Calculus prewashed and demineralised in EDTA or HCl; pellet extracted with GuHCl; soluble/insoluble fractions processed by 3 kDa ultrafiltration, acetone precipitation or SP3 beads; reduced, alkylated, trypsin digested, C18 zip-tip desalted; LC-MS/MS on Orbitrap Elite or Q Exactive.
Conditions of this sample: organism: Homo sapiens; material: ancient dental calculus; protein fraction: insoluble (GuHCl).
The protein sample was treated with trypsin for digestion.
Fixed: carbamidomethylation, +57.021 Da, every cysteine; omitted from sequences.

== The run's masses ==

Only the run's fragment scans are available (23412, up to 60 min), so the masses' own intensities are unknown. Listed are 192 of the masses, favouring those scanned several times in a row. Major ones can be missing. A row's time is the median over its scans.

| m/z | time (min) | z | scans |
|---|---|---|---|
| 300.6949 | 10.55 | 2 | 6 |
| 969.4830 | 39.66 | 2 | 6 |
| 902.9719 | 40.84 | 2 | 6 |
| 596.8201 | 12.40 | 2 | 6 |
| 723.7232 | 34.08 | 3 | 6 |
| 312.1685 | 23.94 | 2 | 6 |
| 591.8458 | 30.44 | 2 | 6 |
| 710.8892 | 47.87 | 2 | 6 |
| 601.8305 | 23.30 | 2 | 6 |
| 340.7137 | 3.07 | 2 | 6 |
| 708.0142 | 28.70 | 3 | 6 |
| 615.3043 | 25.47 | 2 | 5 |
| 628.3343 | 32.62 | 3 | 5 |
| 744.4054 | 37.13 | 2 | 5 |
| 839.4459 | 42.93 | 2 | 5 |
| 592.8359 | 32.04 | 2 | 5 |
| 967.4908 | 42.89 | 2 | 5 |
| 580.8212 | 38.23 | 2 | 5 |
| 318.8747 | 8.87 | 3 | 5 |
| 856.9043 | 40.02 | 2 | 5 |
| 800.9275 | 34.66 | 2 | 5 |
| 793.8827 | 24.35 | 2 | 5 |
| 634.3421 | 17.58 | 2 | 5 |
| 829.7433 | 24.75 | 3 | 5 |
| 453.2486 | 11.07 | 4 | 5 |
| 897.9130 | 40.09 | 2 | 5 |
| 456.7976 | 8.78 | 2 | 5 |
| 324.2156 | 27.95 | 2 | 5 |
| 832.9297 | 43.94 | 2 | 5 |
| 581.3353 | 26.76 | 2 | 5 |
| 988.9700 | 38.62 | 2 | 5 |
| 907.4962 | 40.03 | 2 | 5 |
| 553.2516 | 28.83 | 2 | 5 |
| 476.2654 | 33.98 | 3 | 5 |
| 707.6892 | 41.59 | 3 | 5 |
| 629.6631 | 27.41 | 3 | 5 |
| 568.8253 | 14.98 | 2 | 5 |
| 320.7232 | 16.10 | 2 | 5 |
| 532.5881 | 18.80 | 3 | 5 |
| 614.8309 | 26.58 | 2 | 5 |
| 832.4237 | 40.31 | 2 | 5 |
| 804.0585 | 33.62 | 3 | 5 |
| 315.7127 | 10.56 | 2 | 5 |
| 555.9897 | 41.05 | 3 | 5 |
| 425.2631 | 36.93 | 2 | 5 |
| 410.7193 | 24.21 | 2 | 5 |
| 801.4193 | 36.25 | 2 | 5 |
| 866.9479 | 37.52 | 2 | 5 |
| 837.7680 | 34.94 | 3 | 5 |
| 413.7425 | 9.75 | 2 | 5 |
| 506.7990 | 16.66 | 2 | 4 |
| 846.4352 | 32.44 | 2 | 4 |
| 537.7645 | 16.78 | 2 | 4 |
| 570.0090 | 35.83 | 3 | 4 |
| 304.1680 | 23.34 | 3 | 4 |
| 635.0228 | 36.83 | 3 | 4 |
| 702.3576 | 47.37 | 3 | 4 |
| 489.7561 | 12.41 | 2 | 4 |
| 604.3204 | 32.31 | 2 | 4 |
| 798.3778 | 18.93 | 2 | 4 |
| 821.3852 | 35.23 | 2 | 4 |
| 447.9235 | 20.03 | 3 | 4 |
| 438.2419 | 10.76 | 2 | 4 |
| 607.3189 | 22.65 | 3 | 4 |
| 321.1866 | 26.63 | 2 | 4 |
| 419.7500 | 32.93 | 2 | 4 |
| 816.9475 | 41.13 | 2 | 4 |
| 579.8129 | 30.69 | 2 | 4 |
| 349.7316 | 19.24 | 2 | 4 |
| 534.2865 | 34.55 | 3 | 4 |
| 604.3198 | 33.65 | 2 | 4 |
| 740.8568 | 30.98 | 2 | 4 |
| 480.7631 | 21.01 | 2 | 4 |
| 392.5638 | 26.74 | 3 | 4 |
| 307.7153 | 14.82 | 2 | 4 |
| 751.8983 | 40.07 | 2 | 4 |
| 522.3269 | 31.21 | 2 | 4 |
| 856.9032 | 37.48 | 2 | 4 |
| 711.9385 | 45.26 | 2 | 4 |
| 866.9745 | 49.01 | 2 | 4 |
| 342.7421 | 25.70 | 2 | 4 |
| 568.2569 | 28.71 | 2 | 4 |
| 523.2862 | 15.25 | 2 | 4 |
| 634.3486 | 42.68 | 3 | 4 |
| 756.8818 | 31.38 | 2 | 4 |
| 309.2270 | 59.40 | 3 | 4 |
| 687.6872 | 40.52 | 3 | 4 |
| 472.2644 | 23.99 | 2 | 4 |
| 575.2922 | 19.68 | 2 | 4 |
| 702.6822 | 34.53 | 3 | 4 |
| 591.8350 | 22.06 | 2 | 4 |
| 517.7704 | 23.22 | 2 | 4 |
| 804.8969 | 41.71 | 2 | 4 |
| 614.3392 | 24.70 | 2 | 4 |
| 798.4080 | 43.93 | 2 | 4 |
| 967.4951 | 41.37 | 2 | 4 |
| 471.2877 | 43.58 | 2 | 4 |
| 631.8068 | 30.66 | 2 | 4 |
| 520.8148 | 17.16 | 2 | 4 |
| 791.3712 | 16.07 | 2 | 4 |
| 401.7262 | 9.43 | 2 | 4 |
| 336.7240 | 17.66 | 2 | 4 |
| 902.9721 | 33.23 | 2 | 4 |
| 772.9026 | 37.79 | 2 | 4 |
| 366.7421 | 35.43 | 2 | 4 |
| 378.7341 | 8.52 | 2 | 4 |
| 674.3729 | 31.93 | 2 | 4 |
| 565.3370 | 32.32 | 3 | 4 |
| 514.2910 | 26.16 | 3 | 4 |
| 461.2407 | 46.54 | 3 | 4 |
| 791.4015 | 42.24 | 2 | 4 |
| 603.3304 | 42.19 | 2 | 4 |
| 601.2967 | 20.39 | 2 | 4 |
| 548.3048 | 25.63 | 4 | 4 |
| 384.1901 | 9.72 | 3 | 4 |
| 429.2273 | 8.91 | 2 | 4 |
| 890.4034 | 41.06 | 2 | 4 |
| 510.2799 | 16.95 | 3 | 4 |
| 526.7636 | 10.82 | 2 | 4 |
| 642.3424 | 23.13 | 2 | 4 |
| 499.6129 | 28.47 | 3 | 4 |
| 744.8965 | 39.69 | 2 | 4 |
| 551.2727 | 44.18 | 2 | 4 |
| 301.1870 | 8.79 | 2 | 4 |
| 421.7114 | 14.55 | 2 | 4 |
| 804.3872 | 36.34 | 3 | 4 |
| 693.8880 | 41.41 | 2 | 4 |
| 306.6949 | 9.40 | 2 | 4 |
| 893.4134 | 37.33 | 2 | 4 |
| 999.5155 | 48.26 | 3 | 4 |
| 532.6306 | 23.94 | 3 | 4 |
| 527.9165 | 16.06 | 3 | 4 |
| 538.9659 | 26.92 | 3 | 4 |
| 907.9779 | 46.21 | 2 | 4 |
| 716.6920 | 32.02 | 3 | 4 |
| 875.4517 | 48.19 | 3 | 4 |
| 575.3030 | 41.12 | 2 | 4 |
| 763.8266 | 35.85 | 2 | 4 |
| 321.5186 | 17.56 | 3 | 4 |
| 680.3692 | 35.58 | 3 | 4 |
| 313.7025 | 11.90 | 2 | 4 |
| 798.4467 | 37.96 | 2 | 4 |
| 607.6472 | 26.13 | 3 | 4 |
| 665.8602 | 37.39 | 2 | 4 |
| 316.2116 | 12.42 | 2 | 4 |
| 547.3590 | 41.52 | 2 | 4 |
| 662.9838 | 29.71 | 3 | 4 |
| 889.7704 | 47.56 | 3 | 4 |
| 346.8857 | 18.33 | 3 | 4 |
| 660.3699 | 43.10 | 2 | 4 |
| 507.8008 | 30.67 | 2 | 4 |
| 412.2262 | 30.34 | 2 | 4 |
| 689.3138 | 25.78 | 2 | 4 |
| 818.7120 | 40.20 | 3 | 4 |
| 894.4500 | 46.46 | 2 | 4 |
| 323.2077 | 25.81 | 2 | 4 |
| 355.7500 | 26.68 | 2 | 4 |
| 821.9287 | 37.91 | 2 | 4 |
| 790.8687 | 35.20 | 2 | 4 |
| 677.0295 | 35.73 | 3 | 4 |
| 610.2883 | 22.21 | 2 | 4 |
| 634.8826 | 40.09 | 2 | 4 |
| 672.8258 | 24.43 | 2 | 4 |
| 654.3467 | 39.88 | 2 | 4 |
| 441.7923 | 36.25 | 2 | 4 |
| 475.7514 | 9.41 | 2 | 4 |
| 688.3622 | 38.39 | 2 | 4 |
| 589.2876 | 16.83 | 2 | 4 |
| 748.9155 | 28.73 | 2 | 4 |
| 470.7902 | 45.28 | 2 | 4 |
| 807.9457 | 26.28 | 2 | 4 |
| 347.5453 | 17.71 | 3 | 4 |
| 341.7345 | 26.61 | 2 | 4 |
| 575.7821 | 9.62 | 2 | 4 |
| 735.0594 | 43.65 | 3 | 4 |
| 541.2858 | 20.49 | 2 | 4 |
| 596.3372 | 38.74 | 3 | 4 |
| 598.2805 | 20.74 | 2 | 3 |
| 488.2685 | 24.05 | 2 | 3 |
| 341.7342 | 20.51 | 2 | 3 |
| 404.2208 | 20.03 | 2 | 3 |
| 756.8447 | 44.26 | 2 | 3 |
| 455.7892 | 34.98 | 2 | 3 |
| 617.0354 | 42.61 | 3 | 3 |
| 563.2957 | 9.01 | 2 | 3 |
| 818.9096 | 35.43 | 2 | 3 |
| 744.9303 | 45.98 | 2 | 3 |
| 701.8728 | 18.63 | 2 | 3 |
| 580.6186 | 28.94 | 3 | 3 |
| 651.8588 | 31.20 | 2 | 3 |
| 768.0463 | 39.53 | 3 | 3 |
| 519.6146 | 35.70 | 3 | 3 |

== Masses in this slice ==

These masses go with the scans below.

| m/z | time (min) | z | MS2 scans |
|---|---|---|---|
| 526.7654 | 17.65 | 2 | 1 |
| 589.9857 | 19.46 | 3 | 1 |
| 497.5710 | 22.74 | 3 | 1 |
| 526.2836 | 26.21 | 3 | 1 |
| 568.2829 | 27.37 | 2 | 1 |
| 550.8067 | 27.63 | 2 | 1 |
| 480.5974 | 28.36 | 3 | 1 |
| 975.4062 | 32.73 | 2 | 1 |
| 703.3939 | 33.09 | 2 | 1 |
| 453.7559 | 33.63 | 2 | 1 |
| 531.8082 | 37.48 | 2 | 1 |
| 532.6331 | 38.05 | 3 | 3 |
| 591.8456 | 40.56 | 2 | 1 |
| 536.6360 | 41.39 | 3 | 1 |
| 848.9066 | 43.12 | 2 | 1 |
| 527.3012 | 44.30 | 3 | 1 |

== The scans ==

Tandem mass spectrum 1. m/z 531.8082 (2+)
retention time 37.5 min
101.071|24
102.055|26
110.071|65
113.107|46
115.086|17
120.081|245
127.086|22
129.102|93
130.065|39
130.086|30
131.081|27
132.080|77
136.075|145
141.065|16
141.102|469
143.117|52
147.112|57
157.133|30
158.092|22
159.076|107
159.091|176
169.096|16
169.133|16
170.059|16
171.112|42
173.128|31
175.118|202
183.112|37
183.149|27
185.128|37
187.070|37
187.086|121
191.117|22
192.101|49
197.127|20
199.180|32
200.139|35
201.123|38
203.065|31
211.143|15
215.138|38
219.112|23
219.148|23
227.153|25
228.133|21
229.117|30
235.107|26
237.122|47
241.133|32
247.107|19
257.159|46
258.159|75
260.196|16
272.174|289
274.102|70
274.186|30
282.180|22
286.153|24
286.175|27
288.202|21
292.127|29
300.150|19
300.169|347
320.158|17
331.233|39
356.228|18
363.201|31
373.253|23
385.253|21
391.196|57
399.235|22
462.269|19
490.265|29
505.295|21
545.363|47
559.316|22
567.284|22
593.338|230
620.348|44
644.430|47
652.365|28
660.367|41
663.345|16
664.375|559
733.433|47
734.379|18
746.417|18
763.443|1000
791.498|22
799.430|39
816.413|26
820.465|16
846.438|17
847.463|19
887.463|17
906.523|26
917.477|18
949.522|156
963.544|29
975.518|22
Assignments: 175.118 y1 +R | 274.186 y2 +V | 373.253 y3 +V | 593.338 y5 +GY | 664.375 y6 +A | 763.443 y7 +V | 949.522 y8 +W | 300.169 b2 +IW | 399.235 b3 +V | 158.092 y1-NH3 | 257.159 y2-NH3 | 356.228 y3-NH3 | 746.417 y7-NH3 | 272.174 a2 | 143.117 VA-CO internal | 171.112 VA internal | 228.133 VAG internal | 258.159 WV-CO internal | 286.153 WV internal | 292.127 AGY internal | 320.158 GYV internal | 391.196 VAGY internal | 136.075 Imm-Y | 159.091 Imm-W
Match: IWVAGYVVR
P(correct): 0.95
Could also be: -

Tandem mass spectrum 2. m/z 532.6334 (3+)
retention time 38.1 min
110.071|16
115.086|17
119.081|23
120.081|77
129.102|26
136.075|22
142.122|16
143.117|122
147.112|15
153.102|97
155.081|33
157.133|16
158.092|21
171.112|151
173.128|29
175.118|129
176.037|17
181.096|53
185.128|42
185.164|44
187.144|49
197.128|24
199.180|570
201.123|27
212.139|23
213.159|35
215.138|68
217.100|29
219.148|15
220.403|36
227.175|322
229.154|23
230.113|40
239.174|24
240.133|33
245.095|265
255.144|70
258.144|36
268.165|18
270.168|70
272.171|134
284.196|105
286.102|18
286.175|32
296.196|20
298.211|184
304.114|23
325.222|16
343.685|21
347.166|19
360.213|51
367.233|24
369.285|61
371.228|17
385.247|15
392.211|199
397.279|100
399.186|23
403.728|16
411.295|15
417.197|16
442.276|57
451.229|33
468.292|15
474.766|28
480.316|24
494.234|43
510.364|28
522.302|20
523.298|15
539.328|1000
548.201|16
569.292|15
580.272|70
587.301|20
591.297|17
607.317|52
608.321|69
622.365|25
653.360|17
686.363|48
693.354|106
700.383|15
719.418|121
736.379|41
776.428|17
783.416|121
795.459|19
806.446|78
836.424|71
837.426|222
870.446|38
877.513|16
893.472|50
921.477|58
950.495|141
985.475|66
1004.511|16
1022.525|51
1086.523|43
Assignments: 175.118 y1 +R | 272.171 y2 +P | 442.276 y4 +GI | 539.328 y5 +P | 270.168 y5²⁺ | 686.363 y6 +M(ox) | 343.685 y6²⁺ | 783.416 y7 +P | 392.211 y7²⁺ | 870.446 y8 +S | 607.317 y11²⁺ +LTE | 213.159 b2 +IV | 284.196 b3 +A | 158.092 y1-NH3 | 255.144 y2-NH3 | 522.302 y5-NH3 | 622.365 y6-CH4SO | 719.418 y7-CH4SO | 360.213 y7-CH4SO²⁺ | 806.446 y8-CH4SO | 795.459 b8-H2O | 185.164 a2 | 268.165 PGI internal
Match: IVAVLTESPM(ox)PGIPR
P(correct): 0.99
Could also be: -

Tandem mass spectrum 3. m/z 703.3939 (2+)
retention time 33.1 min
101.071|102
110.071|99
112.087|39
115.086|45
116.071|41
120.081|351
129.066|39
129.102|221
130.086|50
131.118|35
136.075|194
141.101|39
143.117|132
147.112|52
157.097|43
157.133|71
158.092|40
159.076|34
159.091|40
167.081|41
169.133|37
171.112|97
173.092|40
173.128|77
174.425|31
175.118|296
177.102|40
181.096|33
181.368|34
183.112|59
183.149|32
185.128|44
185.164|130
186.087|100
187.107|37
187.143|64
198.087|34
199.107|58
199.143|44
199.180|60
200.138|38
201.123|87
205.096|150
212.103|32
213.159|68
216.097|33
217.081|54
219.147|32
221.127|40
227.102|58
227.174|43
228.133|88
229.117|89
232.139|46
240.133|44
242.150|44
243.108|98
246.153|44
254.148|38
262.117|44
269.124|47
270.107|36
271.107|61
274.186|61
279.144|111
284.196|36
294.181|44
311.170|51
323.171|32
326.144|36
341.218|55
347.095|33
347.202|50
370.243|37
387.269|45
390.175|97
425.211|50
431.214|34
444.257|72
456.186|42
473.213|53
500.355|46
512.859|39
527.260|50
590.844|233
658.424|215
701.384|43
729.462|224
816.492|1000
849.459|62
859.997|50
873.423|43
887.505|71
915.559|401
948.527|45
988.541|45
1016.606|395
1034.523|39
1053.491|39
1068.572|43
Assignments: 175.118 y1 +R | 274.186 y2 +V | 387.269 y3 +L | 500.355 y4 +I | 658.424 y6 +GT | 729.462 y7 +A | 816.492 y8 +S | 915.559 y9 +V | 1016.606 y10 +T | 205.096 b2 +FG | 262.117 b3 +G | 390.175 b4 +Q | 158.092 y1-NH3 | 370.243 y3-NH3 | 473.213 b5-H2O | 177.102 a2 | 129.066 AG internal | 159.076 SA internal | 173.128 TV-CO internal | 183.112 TV-H2O internal | 185.164 LV-CO internal | 186.087 GQ internal | 187.107 VS internal | 198.087 SAG-H2O internal | 199.180 IL-CO internal | 201.123 TV internal | 213.159 LV internal | 216.097 SAG internal | 227.174 IL internal | 243.108 GGQ internal | 101.071 Imm-Q | 112.087 Imm-R-NH3 | 120.081 Imm-F
Match: FGGQTVSAGTILVR
P(correct): 0.99
Could also be: -

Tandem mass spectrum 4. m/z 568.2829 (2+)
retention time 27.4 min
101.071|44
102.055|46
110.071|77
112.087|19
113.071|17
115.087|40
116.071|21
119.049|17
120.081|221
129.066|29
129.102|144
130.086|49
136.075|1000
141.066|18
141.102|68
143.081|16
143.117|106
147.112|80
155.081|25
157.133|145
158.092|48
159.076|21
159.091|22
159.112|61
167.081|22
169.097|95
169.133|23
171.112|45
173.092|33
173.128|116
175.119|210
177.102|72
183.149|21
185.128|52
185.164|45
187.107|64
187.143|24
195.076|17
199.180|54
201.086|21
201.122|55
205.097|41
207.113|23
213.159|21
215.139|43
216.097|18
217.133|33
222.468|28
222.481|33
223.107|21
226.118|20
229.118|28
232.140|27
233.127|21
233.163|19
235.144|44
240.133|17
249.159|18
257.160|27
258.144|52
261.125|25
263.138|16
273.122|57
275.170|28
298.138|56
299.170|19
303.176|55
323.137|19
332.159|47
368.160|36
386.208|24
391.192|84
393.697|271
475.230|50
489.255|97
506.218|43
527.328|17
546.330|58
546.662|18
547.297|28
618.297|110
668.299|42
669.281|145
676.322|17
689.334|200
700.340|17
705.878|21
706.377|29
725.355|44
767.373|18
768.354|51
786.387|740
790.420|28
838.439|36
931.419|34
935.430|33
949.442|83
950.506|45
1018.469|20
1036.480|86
Assignments: 175.119 y1 +R | 232.140 y2 +G | 303.176 y3 +A | 489.255 y4 +W | 618.297 y5 +E | 689.334 y6 +A | 786.387 y7 +P | 393.697 y7²⁺ | 949.442 y8 +Y | 475.230 y8²⁺ | 1036.480 y9 +S | 187.107 b2 +VS | 158.092 y1-NH3 | 1018.469 y9-H2O | 169.097 b2-H2O | 332.159 b3-H2O | 159.112 a2 | 101.071 AG-CO internal | 129.066 AG internal | 173.092 AE-CO internal | 201.086 AE internal | 233.127 YP-CO internal | 261.125 YP internal | 298.138 PAE internal | 102.055 Imm-E | 112.087 Imm-R-NH3 | 136.075 Imm-Y | 159.091 Imm-W
Match: VSYPAEWAGR
P(correct): 0.99
Could also be: -

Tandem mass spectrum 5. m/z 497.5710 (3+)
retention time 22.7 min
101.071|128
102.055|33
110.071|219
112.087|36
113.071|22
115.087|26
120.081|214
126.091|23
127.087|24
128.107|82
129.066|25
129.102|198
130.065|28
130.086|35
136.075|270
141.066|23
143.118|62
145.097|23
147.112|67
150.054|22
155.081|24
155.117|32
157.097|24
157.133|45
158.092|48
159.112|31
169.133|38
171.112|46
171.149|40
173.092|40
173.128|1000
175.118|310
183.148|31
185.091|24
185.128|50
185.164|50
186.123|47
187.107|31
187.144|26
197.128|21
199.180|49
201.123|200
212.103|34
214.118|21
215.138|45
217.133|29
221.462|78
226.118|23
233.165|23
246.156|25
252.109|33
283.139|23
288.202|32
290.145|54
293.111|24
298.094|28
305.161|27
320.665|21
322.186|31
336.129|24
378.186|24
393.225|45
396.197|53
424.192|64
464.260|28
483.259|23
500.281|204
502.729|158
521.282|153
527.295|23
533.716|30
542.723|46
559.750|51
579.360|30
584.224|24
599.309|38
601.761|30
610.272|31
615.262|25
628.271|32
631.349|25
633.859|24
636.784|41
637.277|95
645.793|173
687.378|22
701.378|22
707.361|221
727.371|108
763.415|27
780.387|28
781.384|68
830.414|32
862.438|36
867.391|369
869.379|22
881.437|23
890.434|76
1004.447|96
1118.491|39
Assignments: 175.118 y1 +R | 322.186 y2 +F | 393.225 y3 +A | 464.260 y4 +A | 521.282 y5 +G | 707.361 y6 +W | 867.391 y7 +C | 1004.447 y8 +H | 502.729 y8²⁺ | 1118.491 y9 +N | 559.750 y9²⁺ | 610.272 y10²⁺ +T | 645.793 y11²⁺ +A | 201.123 b2 +TV | 158.092 y1-NH3 | 305.161 y2-NH3 | 601.761 y10-NH3²⁺ | 636.784 y11-H2O²⁺ | 637.277 y11-NH3²⁺ | 173.128 a2 | 101.071 GA-CO internal | 129.066 GA internal | 143.118 VA-CO internal | 145.097 AT-CO internal | 155.081 AT-H2O internal | 171.112 VA internal | 173.092 AT internal | 252.109 NH internal | 298.094 HC internal | 424.192 ATNH internal | 110.071 Imm-H | 112.087 Imm-R-NH3 | 120.081 Imm-F
Match: TVATNHCWGAAFR
P(correct): 0.99
Could also be: -

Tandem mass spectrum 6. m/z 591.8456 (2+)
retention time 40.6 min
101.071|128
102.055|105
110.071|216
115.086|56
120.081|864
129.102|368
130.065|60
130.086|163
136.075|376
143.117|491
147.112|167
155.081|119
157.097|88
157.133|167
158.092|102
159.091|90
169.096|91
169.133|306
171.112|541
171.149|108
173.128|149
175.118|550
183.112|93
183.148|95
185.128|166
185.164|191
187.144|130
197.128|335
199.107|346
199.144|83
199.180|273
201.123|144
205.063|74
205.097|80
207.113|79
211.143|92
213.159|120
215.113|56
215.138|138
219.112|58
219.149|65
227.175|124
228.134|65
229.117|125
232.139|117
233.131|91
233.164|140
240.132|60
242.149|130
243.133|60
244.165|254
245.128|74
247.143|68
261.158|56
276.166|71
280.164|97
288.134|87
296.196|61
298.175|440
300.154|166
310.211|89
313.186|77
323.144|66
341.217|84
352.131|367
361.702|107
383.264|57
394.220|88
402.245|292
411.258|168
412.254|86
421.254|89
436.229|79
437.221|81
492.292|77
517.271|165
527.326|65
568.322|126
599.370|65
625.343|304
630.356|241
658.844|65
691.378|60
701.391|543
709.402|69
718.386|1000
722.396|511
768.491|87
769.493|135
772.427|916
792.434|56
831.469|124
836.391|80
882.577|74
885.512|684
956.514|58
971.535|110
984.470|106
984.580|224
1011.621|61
Assignments: 175.118 y1 +R | 232.139 y2 +G | 402.245 y4 +GL | 517.271 y5 +D | 630.356 y6 +L | 701.391 y7 +A | 772.427 y8 +A | 885.512 y9 +L | 984.580 y10 +V | 199.107 b2 +TP | 298.175 b3 +V | 411.258 b4 +L | 158.092 y1-NH3 | 215.113 y2-NH3 | 280.164 b3-H2O | 171.112 a2 | 383.264 a4 | 228.134 GLG internal | 300.154 ALD internal | 310.211 PVL internal
Match: TPVLAALDGLGR
P(correct): 0.99
Could also be: -

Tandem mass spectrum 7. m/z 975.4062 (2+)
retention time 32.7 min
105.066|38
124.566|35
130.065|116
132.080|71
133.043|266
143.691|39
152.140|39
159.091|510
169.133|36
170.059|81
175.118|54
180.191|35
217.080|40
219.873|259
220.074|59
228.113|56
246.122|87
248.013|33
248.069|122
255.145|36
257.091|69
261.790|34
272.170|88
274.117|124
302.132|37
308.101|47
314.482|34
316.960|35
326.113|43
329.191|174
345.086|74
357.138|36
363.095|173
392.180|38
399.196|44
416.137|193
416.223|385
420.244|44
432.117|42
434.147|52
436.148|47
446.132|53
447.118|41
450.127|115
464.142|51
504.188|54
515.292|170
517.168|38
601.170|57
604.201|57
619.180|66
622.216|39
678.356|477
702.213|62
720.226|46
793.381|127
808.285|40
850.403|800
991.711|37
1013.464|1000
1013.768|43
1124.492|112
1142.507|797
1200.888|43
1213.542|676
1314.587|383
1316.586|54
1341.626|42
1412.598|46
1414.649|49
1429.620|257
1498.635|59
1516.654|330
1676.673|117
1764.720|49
Assignments: 175.118 y1 +R | 272.170 y2 +P | 329.191 y3 +G | 416.223 y4 +S | 515.292 y5 +V | 678.356 y6 +Y | 793.381 y7 +D | 850.403 y8 +G | 1013.464 y9 +Y | 1142.507 y10 +E | 1213.542 y11 +A | 1314.587 y12 +T | 1429.620 y13 +D | 1516.654 y14 +S | 1676.673 y15 +C | 274.117 b2 +WS | 434.147 b3 +C | 808.285 b7 | 255.145 y2-NH3 | 399.196 y4-NH3 | 1124.492 y10-H2O | 1412.598 y13-NH3 | 1498.635 y14-H2O | 416.137 b3-H2O | 246.122 a2 | 217.080 DT internal | 220.074 SC-CO internal | 248.069 SC internal | 302.132 TAE internal | 345.086 CSD-H2O internal | 363.095 CSD internal | 450.127 SCSD internal | 464.142 CSDT internal | 133.043 Imm-C(cam) | 159.091 Imm-W
Match: WSCSDTAEYGDYVSGPR
P(correct): 0.99
Could also be: -

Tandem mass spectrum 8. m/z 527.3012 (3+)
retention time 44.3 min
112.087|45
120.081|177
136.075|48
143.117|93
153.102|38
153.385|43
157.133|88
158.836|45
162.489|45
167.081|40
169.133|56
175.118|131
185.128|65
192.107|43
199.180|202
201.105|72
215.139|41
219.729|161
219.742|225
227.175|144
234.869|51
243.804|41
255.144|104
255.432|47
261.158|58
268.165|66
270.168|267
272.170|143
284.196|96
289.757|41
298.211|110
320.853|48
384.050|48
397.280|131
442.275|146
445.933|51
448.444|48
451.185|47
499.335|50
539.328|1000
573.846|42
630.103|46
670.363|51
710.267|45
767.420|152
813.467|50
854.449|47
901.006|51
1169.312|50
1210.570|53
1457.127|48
Compared with scan 2, this peptide measures about 16.00 Da lighter. Shared peaks include scan 2's b3, y1, y2, y4, y5 and y5²⁺. Shifted by that mass: scan 2's y6 to 670.363, y7 to 767.420, y8 to 854.449.
Assignments: 175.118 y1 +R | 272.170 y2 +P | 442.275 y4 +GI | 539.328 y5 +P | 270.168 y5²⁺ | 670.363 y6 +M | 767.420 y7 +P | 854.449 y8 +S | 284.196 b3 +IVA | 813.467 b8 | 255.144 y2-NH3 | 215.139 LT internal | 268.165 PGI internal | 112.087 Imm-R-NH3
Match: IVAVLTESPMPGIPR
P(correct): 0.98
Could also be: -

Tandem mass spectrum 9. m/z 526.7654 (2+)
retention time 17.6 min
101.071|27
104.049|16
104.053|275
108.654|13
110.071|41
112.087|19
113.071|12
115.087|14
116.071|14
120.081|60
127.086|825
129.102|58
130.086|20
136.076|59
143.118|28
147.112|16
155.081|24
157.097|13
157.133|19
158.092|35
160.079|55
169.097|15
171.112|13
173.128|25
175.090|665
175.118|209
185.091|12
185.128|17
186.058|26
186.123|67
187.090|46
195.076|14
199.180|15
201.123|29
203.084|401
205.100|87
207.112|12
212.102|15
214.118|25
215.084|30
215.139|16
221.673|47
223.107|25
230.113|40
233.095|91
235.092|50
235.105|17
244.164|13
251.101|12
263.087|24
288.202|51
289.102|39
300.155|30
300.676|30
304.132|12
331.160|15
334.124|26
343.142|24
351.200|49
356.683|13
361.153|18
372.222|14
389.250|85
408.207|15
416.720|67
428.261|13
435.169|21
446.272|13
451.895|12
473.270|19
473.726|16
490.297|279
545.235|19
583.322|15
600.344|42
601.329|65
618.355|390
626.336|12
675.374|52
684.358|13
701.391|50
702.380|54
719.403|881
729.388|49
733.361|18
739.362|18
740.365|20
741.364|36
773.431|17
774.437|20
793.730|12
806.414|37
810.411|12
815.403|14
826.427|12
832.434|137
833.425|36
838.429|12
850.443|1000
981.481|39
Assignments: 175.118 y1 +R | 288.202 y2 +L | 389.250 y3 +T | 490.297 y4 +T | 618.355 y5 +Q | 719.403 y6 +T | 850.443 y7 +M | 981.481 y8 +M | 203.084 b2 +AM | 334.124 b3 +M | 435.169 b4 +T | 158.092 y1-NH3 | 372.222 y3-NH3 | 473.270 y4-NH3 | 600.344 y5-H2O | 601.329 y5-NH3 | 300.676 y5-H2O²⁺ | 701.391 y6-H2O | 702.380 y6-NH3 | 351.200 y6-H2O²⁺ | 832.434 y7-H2O | 416.720 y7-H2O²⁺ | 175.090 a2 | 205.100 MT-CO internal | 212.102 TQ-H2O internal | 215.084 MT-H2O internal | 215.139 TL internal | 230.113 TQ internal | 233.095 MT internal | 235.092 MM-CO internal | 263.087 MM internal | 331.160 TQT internal | 343.142 MTQ-H2O internal | 361.153 MTQ internal | 101.071 Imm-Q | 104.053 Imm-M | 112.087 Imm-R-NH3
Match: AMMTQTTLR
P(correct): 0.99
Could also be: -

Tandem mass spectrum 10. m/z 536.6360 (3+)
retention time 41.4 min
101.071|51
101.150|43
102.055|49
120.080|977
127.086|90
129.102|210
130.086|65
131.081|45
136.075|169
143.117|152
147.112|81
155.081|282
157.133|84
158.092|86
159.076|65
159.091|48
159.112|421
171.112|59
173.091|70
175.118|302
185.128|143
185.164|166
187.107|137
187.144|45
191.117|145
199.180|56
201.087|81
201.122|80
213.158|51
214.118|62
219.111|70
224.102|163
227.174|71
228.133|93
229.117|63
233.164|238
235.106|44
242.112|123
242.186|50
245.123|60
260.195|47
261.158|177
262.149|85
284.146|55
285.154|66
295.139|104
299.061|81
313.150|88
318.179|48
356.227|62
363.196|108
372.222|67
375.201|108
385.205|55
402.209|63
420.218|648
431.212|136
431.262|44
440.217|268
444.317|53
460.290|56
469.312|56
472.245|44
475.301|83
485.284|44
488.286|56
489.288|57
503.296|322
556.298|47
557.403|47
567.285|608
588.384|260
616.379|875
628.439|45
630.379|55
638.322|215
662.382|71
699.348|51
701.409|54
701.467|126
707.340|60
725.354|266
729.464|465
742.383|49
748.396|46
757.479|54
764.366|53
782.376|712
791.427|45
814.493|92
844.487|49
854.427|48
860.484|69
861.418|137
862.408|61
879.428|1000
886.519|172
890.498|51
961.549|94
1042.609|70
Assignments: 175.118 y1 +R | 262.149 y2 +S | 363.196 y3 +T | 420.218 y4 +G | 567.285 y5 +F | 284.146 y5²⁺ | 638.322 y6 +A | 725.354 y7 +S | 782.376 y8 +G | 879.428 y9 +P | 440.217 y9²⁺ | 356.227 b4 | 503.296 b5 +F | 616.379 b6 +I | 729.464 b7 +L | 158.092 y1-NH3 | 245.123 y2-NH3 | 402.209 y4-H2O | 707.340 y7-H2O | 764.366 y8-H2O | 861.418 y9-H2O | 862.408 y9-NH3 | 431.212 y9-H2O²⁺ | 485.284 b5-H2O | 475.301 a5 | 588.384 a6 | 701.467 a7 | 127.086 PG-CO internal | 131.081 SA-CO internal | 143.117 GL-CO internal | 155.081 PG internal | 159.076 SA internal | 171.112 GL internal | 191.117 AF-CO internal | 199.180 IL-CO internal | 219.111 AF internal | 224.102 PGS-H2O internal | 227.174 IL internal | 228.133 GGL internal | 233.164 LF-CO internal | 242.112 PGS internal | 261.158 LF internal | 313.150 PGSA internal | 318.179 GLF internal | 375.201 GGLF internal | 431.262 GLFI internal | 120.080 Imm-F
Match: KGGLFILPGSAFGTSR
P(correct): 0.99
Could also be: -

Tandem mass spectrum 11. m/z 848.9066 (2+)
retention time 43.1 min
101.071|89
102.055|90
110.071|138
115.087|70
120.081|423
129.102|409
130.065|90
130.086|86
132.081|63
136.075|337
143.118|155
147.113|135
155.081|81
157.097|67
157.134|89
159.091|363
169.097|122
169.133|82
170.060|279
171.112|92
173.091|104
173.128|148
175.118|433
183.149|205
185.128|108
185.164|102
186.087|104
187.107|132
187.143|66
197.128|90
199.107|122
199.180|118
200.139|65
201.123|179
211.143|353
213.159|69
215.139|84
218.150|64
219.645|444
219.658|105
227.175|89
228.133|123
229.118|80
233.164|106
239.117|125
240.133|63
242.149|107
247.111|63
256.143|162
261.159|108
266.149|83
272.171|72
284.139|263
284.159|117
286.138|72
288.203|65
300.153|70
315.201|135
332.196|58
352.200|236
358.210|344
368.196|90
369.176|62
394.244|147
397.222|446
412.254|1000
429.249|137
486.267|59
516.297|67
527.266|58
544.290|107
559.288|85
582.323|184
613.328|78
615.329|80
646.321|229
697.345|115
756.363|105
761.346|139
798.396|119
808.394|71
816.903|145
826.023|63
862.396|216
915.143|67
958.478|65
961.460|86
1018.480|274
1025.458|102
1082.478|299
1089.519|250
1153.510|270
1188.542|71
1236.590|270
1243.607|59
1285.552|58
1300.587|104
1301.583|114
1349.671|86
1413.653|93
Assignments: 147.113 y1 +K | 218.150 y2 +A | 315.201 y3 +P | 412.254 y4 +P | 559.288 y5 +M(ox) | 646.321 y6 +S | 761.346 y7 +N(deam) | 862.396 y8 +T | 1025.458 y9 +Y | 1082.478 y10 +G | 1153.510 y11 +A | 1300.587 y12 +F | 1413.653 y13 +L | 284.139 b2 +WP | 397.222 b3 +L | 544.290 b4 +F | 615.329 b5 +A | 1285.552 b11 | 129.102 y1-H2O | 130.086 y1-NH3 | 200.139 y2-H2O | 201.123 y2-NH3 | 394.244 y4-H2O | 582.323 y6-CH4SO | 697.345 y7-CH4SO | 798.396 y8-CH4SO | 961.460 y9-CH4SO | 1018.480 y10-CH4SO | 1089.519 y11-CH4SO | 1236.590 y12-CH4SO | 1349.671 y13-CH4SO | 256.143 a2 | 516.297 a4 | 816.903 parent-CH4SO²⁺ | 266.149 PPA internal | 332.196 LFA internal | 358.210 PLF internal | 429.249 PLFA internal | 486.267 PLFAG internal | 120.081 Imm-F | 136.075 Imm-Y | 159.091 Imm-W | 1301.583 y12 iso1
Match: WPLFAGYTN(deam)SM(ox)PPAK
P(correct): 0.99
Could also be: -

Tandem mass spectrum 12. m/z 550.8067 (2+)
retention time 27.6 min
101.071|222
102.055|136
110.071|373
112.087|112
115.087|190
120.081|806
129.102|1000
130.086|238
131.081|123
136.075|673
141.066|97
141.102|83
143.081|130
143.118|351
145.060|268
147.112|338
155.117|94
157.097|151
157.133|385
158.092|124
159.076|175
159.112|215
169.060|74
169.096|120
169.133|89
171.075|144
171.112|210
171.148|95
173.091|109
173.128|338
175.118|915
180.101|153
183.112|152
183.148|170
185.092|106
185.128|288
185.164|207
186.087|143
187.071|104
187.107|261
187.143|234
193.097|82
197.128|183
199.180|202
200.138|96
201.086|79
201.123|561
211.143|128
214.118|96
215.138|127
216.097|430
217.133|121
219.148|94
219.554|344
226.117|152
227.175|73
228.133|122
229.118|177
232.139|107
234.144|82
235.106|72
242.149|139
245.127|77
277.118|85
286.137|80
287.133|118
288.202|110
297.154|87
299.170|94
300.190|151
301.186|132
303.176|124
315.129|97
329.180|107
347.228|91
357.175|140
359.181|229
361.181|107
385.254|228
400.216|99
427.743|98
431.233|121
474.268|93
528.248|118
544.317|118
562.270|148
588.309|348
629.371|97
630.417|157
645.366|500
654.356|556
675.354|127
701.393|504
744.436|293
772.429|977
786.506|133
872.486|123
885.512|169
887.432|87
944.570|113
Assignments: 175.118 y1 +R | 361.181 y3 +GE | 474.268 y4 +I | 588.309 y5 +N | 701.393 y6 +I | 772.429 y7 +A | 885.512 y8 +I | 145.060 b2 +SG | 216.097 b3 +A | 329.180 b4 +I | 400.216 b5 +A | 158.092 y1-NH3 | 287.133 y2-NH3 | 301.186 a4 | 242.149 GAI internal | 299.170 AIN internal | 102.055 Imm-E | 112.087 Imm-R-NH3
Match: SGAIAINIGER
P(correct): 0.98
Could also be: -

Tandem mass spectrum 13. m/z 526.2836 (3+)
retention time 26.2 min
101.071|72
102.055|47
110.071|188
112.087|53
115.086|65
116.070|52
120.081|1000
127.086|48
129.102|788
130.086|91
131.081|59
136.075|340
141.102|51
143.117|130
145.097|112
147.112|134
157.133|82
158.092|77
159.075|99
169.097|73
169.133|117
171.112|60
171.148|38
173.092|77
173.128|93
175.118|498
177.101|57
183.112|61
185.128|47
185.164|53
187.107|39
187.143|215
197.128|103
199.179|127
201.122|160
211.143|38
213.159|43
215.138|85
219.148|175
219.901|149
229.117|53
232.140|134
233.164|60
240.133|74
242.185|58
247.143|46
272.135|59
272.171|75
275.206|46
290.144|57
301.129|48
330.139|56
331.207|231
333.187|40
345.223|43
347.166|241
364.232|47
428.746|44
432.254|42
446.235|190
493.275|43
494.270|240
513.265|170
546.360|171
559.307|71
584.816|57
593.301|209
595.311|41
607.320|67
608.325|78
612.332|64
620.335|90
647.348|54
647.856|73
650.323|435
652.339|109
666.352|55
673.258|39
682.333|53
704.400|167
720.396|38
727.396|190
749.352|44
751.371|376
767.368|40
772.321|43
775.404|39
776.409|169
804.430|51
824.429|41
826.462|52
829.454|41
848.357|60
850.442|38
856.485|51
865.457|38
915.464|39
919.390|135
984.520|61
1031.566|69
Assignments: 175.118 y1 +R | 290.144 y2 +D | 347.166 y3 +G | 446.235 y4 +V | 593.301 y5 +F | 650.323 y6 +G | 751.371 y7 +T | 850.442 y8 +V | 215.138 b2 +TI | 559.307 b5 +KDT | 727.396 b7 +PA | 826.462 b8 +V | 158.092 y1-NH3 | 272.135 y2-H2O | 330.139 y3-NH3 | 197.128 b2-H2O | 607.320 b12-NH3²⁺ | 187.143 a2 | 112.087 Imm-R-NH3 | 120.081 Imm-F
Match: TIKDTPAVTGFVGDR
P(correct): 0.99
Could also be: -

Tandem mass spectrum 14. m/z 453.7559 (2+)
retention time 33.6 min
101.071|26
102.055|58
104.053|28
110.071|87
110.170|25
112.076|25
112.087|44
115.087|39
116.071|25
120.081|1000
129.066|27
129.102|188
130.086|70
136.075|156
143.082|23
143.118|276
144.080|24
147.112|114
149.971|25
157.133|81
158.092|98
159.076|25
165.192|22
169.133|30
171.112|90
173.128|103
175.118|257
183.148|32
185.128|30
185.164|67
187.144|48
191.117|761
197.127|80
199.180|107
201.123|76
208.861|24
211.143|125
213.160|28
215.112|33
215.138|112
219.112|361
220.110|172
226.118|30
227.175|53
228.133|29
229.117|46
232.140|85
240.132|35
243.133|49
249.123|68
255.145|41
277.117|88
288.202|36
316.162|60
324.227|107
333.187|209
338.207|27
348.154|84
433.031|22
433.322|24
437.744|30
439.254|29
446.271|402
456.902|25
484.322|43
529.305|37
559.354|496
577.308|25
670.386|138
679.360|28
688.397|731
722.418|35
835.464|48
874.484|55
Assignments: 175.118 y1 +R | 232.140 y2 +G | 333.187 y3 +T | 446.271 y4 +L | 559.354 y5 +L | 688.397 y6 +E | 835.464 y7 +F | 219.112 b2 +AF | 348.154 b3 +E | 158.092 y1-NH3 | 215.112 y2-NH3 | 316.162 y3-NH3 | 670.386 y6-H2O | 191.117 a2 | 159.076 TG internal | 187.144 LT-CO internal | 197.127 LT-H2O internal | 199.180 LL-CO internal | 215.138 LT internal | 227.175 LL internal | 243.133 EL internal | 249.123 FE-CO internal | 277.117 FE internal | 102.055 Imm-E | 112.087 Imm-R-NH3 | 120.081 Imm-F
Match: AFELLTGR
P(correct): 0.99
Could also be: -

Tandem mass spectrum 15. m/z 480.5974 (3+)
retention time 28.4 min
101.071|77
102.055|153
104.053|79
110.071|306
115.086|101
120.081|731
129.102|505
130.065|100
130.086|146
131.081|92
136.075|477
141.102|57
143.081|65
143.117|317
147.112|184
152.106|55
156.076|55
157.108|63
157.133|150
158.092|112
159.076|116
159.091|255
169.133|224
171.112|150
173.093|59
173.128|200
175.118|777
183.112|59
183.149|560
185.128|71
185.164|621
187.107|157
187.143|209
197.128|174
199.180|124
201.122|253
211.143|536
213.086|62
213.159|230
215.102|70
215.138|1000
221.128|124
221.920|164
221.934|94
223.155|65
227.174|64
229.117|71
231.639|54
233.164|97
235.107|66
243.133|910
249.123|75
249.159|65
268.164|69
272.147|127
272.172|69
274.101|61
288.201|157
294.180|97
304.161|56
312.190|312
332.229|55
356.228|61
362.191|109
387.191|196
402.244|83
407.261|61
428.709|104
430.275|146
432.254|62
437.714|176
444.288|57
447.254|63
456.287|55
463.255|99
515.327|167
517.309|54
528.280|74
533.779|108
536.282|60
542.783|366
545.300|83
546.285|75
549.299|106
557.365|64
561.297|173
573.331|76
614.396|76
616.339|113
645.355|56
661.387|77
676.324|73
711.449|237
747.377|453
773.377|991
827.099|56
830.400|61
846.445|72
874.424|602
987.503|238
Assignments: 175.118 y1 +R | 304.161 y2 +E | 432.254 y3 +K | 561.297 y4 +E | 676.324 y5 +D | 773.377 y6 +P | 387.191 y6²⁺ | 874.424 y7 +T | 437.714 y7²⁺ | 987.503 y8 +L | 542.783 y9²⁺ +P | 362.191 y9³⁺ | 243.133 b2 +LE | 157.108 y1-H2O | 158.092 y1-NH3 | 272.147 y4-H2O²⁺ | 428.709 y7-H2O²⁺ | 533.779 y9-H2O²⁺ | 215.138 a2 | 294.180 PLT-H2O internal | 312.190 PLT internal | 102.055 Imm-E
Match: LELPLTPDEKER
P(correct): 0.99
Could also be: -

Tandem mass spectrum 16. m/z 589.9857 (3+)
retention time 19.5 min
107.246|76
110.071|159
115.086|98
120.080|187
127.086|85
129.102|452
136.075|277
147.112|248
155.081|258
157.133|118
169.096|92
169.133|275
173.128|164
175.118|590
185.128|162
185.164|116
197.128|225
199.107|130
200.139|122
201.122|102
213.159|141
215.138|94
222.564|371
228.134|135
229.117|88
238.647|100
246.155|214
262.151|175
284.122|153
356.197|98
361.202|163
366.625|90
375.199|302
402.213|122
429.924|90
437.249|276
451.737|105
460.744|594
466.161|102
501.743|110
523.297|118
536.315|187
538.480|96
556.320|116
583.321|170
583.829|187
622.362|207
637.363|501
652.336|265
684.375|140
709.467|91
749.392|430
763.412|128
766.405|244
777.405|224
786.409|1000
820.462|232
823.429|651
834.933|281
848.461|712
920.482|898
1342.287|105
Assignments: 175.118 y1 +R | 437.249 y3 +YV | 536.315 y4 +V | 637.363 y5 +T | 766.405 y6 +E | 823.429 y7 +G | 920.482 y8 +P | 460.744 y8²⁺ | 786.409 y14²⁺ | 834.933 y15²⁺ +P | 197.128 b2 +VP | 622.362 b6 | 848.461 b8 +PE | 451.737 y8-H2O²⁺ | 777.405 y14-H2O²⁺ | 169.133 a2 | 820.462 a8 | 127.086 PG-CO internal | 155.081 PG internal | 169.096 AP internal | 173.128 TV-CO internal | 201.122 TV internal | 284.122 EPG internal | 523.297 PPRTA internal | 652.336 PRTAPE internal | 136.075 Imm-Y
Match: VPPRTAPEPGETVYVR
P(correct): 0.99
Could also be: -

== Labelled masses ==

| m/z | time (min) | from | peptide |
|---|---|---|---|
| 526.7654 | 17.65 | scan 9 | AMMTQTTLR |
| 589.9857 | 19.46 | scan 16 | VPPRTAPEPGETVYVR |
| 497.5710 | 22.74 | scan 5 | TVATNHCWGAAFR |
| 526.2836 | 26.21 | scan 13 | TIKDTPAVTGFVGDR |
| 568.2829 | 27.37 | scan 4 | VSYPAEWAGR |
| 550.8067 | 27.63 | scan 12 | SGAIAINIGER |
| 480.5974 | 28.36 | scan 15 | LELPLTPDEKER |
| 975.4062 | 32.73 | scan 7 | WSCSDTAEYGDYVSGPR |
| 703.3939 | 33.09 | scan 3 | FGGQTVSAGTILVR |
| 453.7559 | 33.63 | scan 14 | AFELLTGR |
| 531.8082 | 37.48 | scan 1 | IWVAGYVVR |
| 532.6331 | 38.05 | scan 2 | IVAVLTESPM(ox)PGIPR |
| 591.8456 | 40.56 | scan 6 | TPVLAALDGLGR |
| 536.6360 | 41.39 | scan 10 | KGGLFILPGSAFGTSR |
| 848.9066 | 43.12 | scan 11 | WPLFAGYTN(deam)SM(ox)PPAK |
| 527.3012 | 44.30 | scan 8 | IVAVLTESPMPGIPR |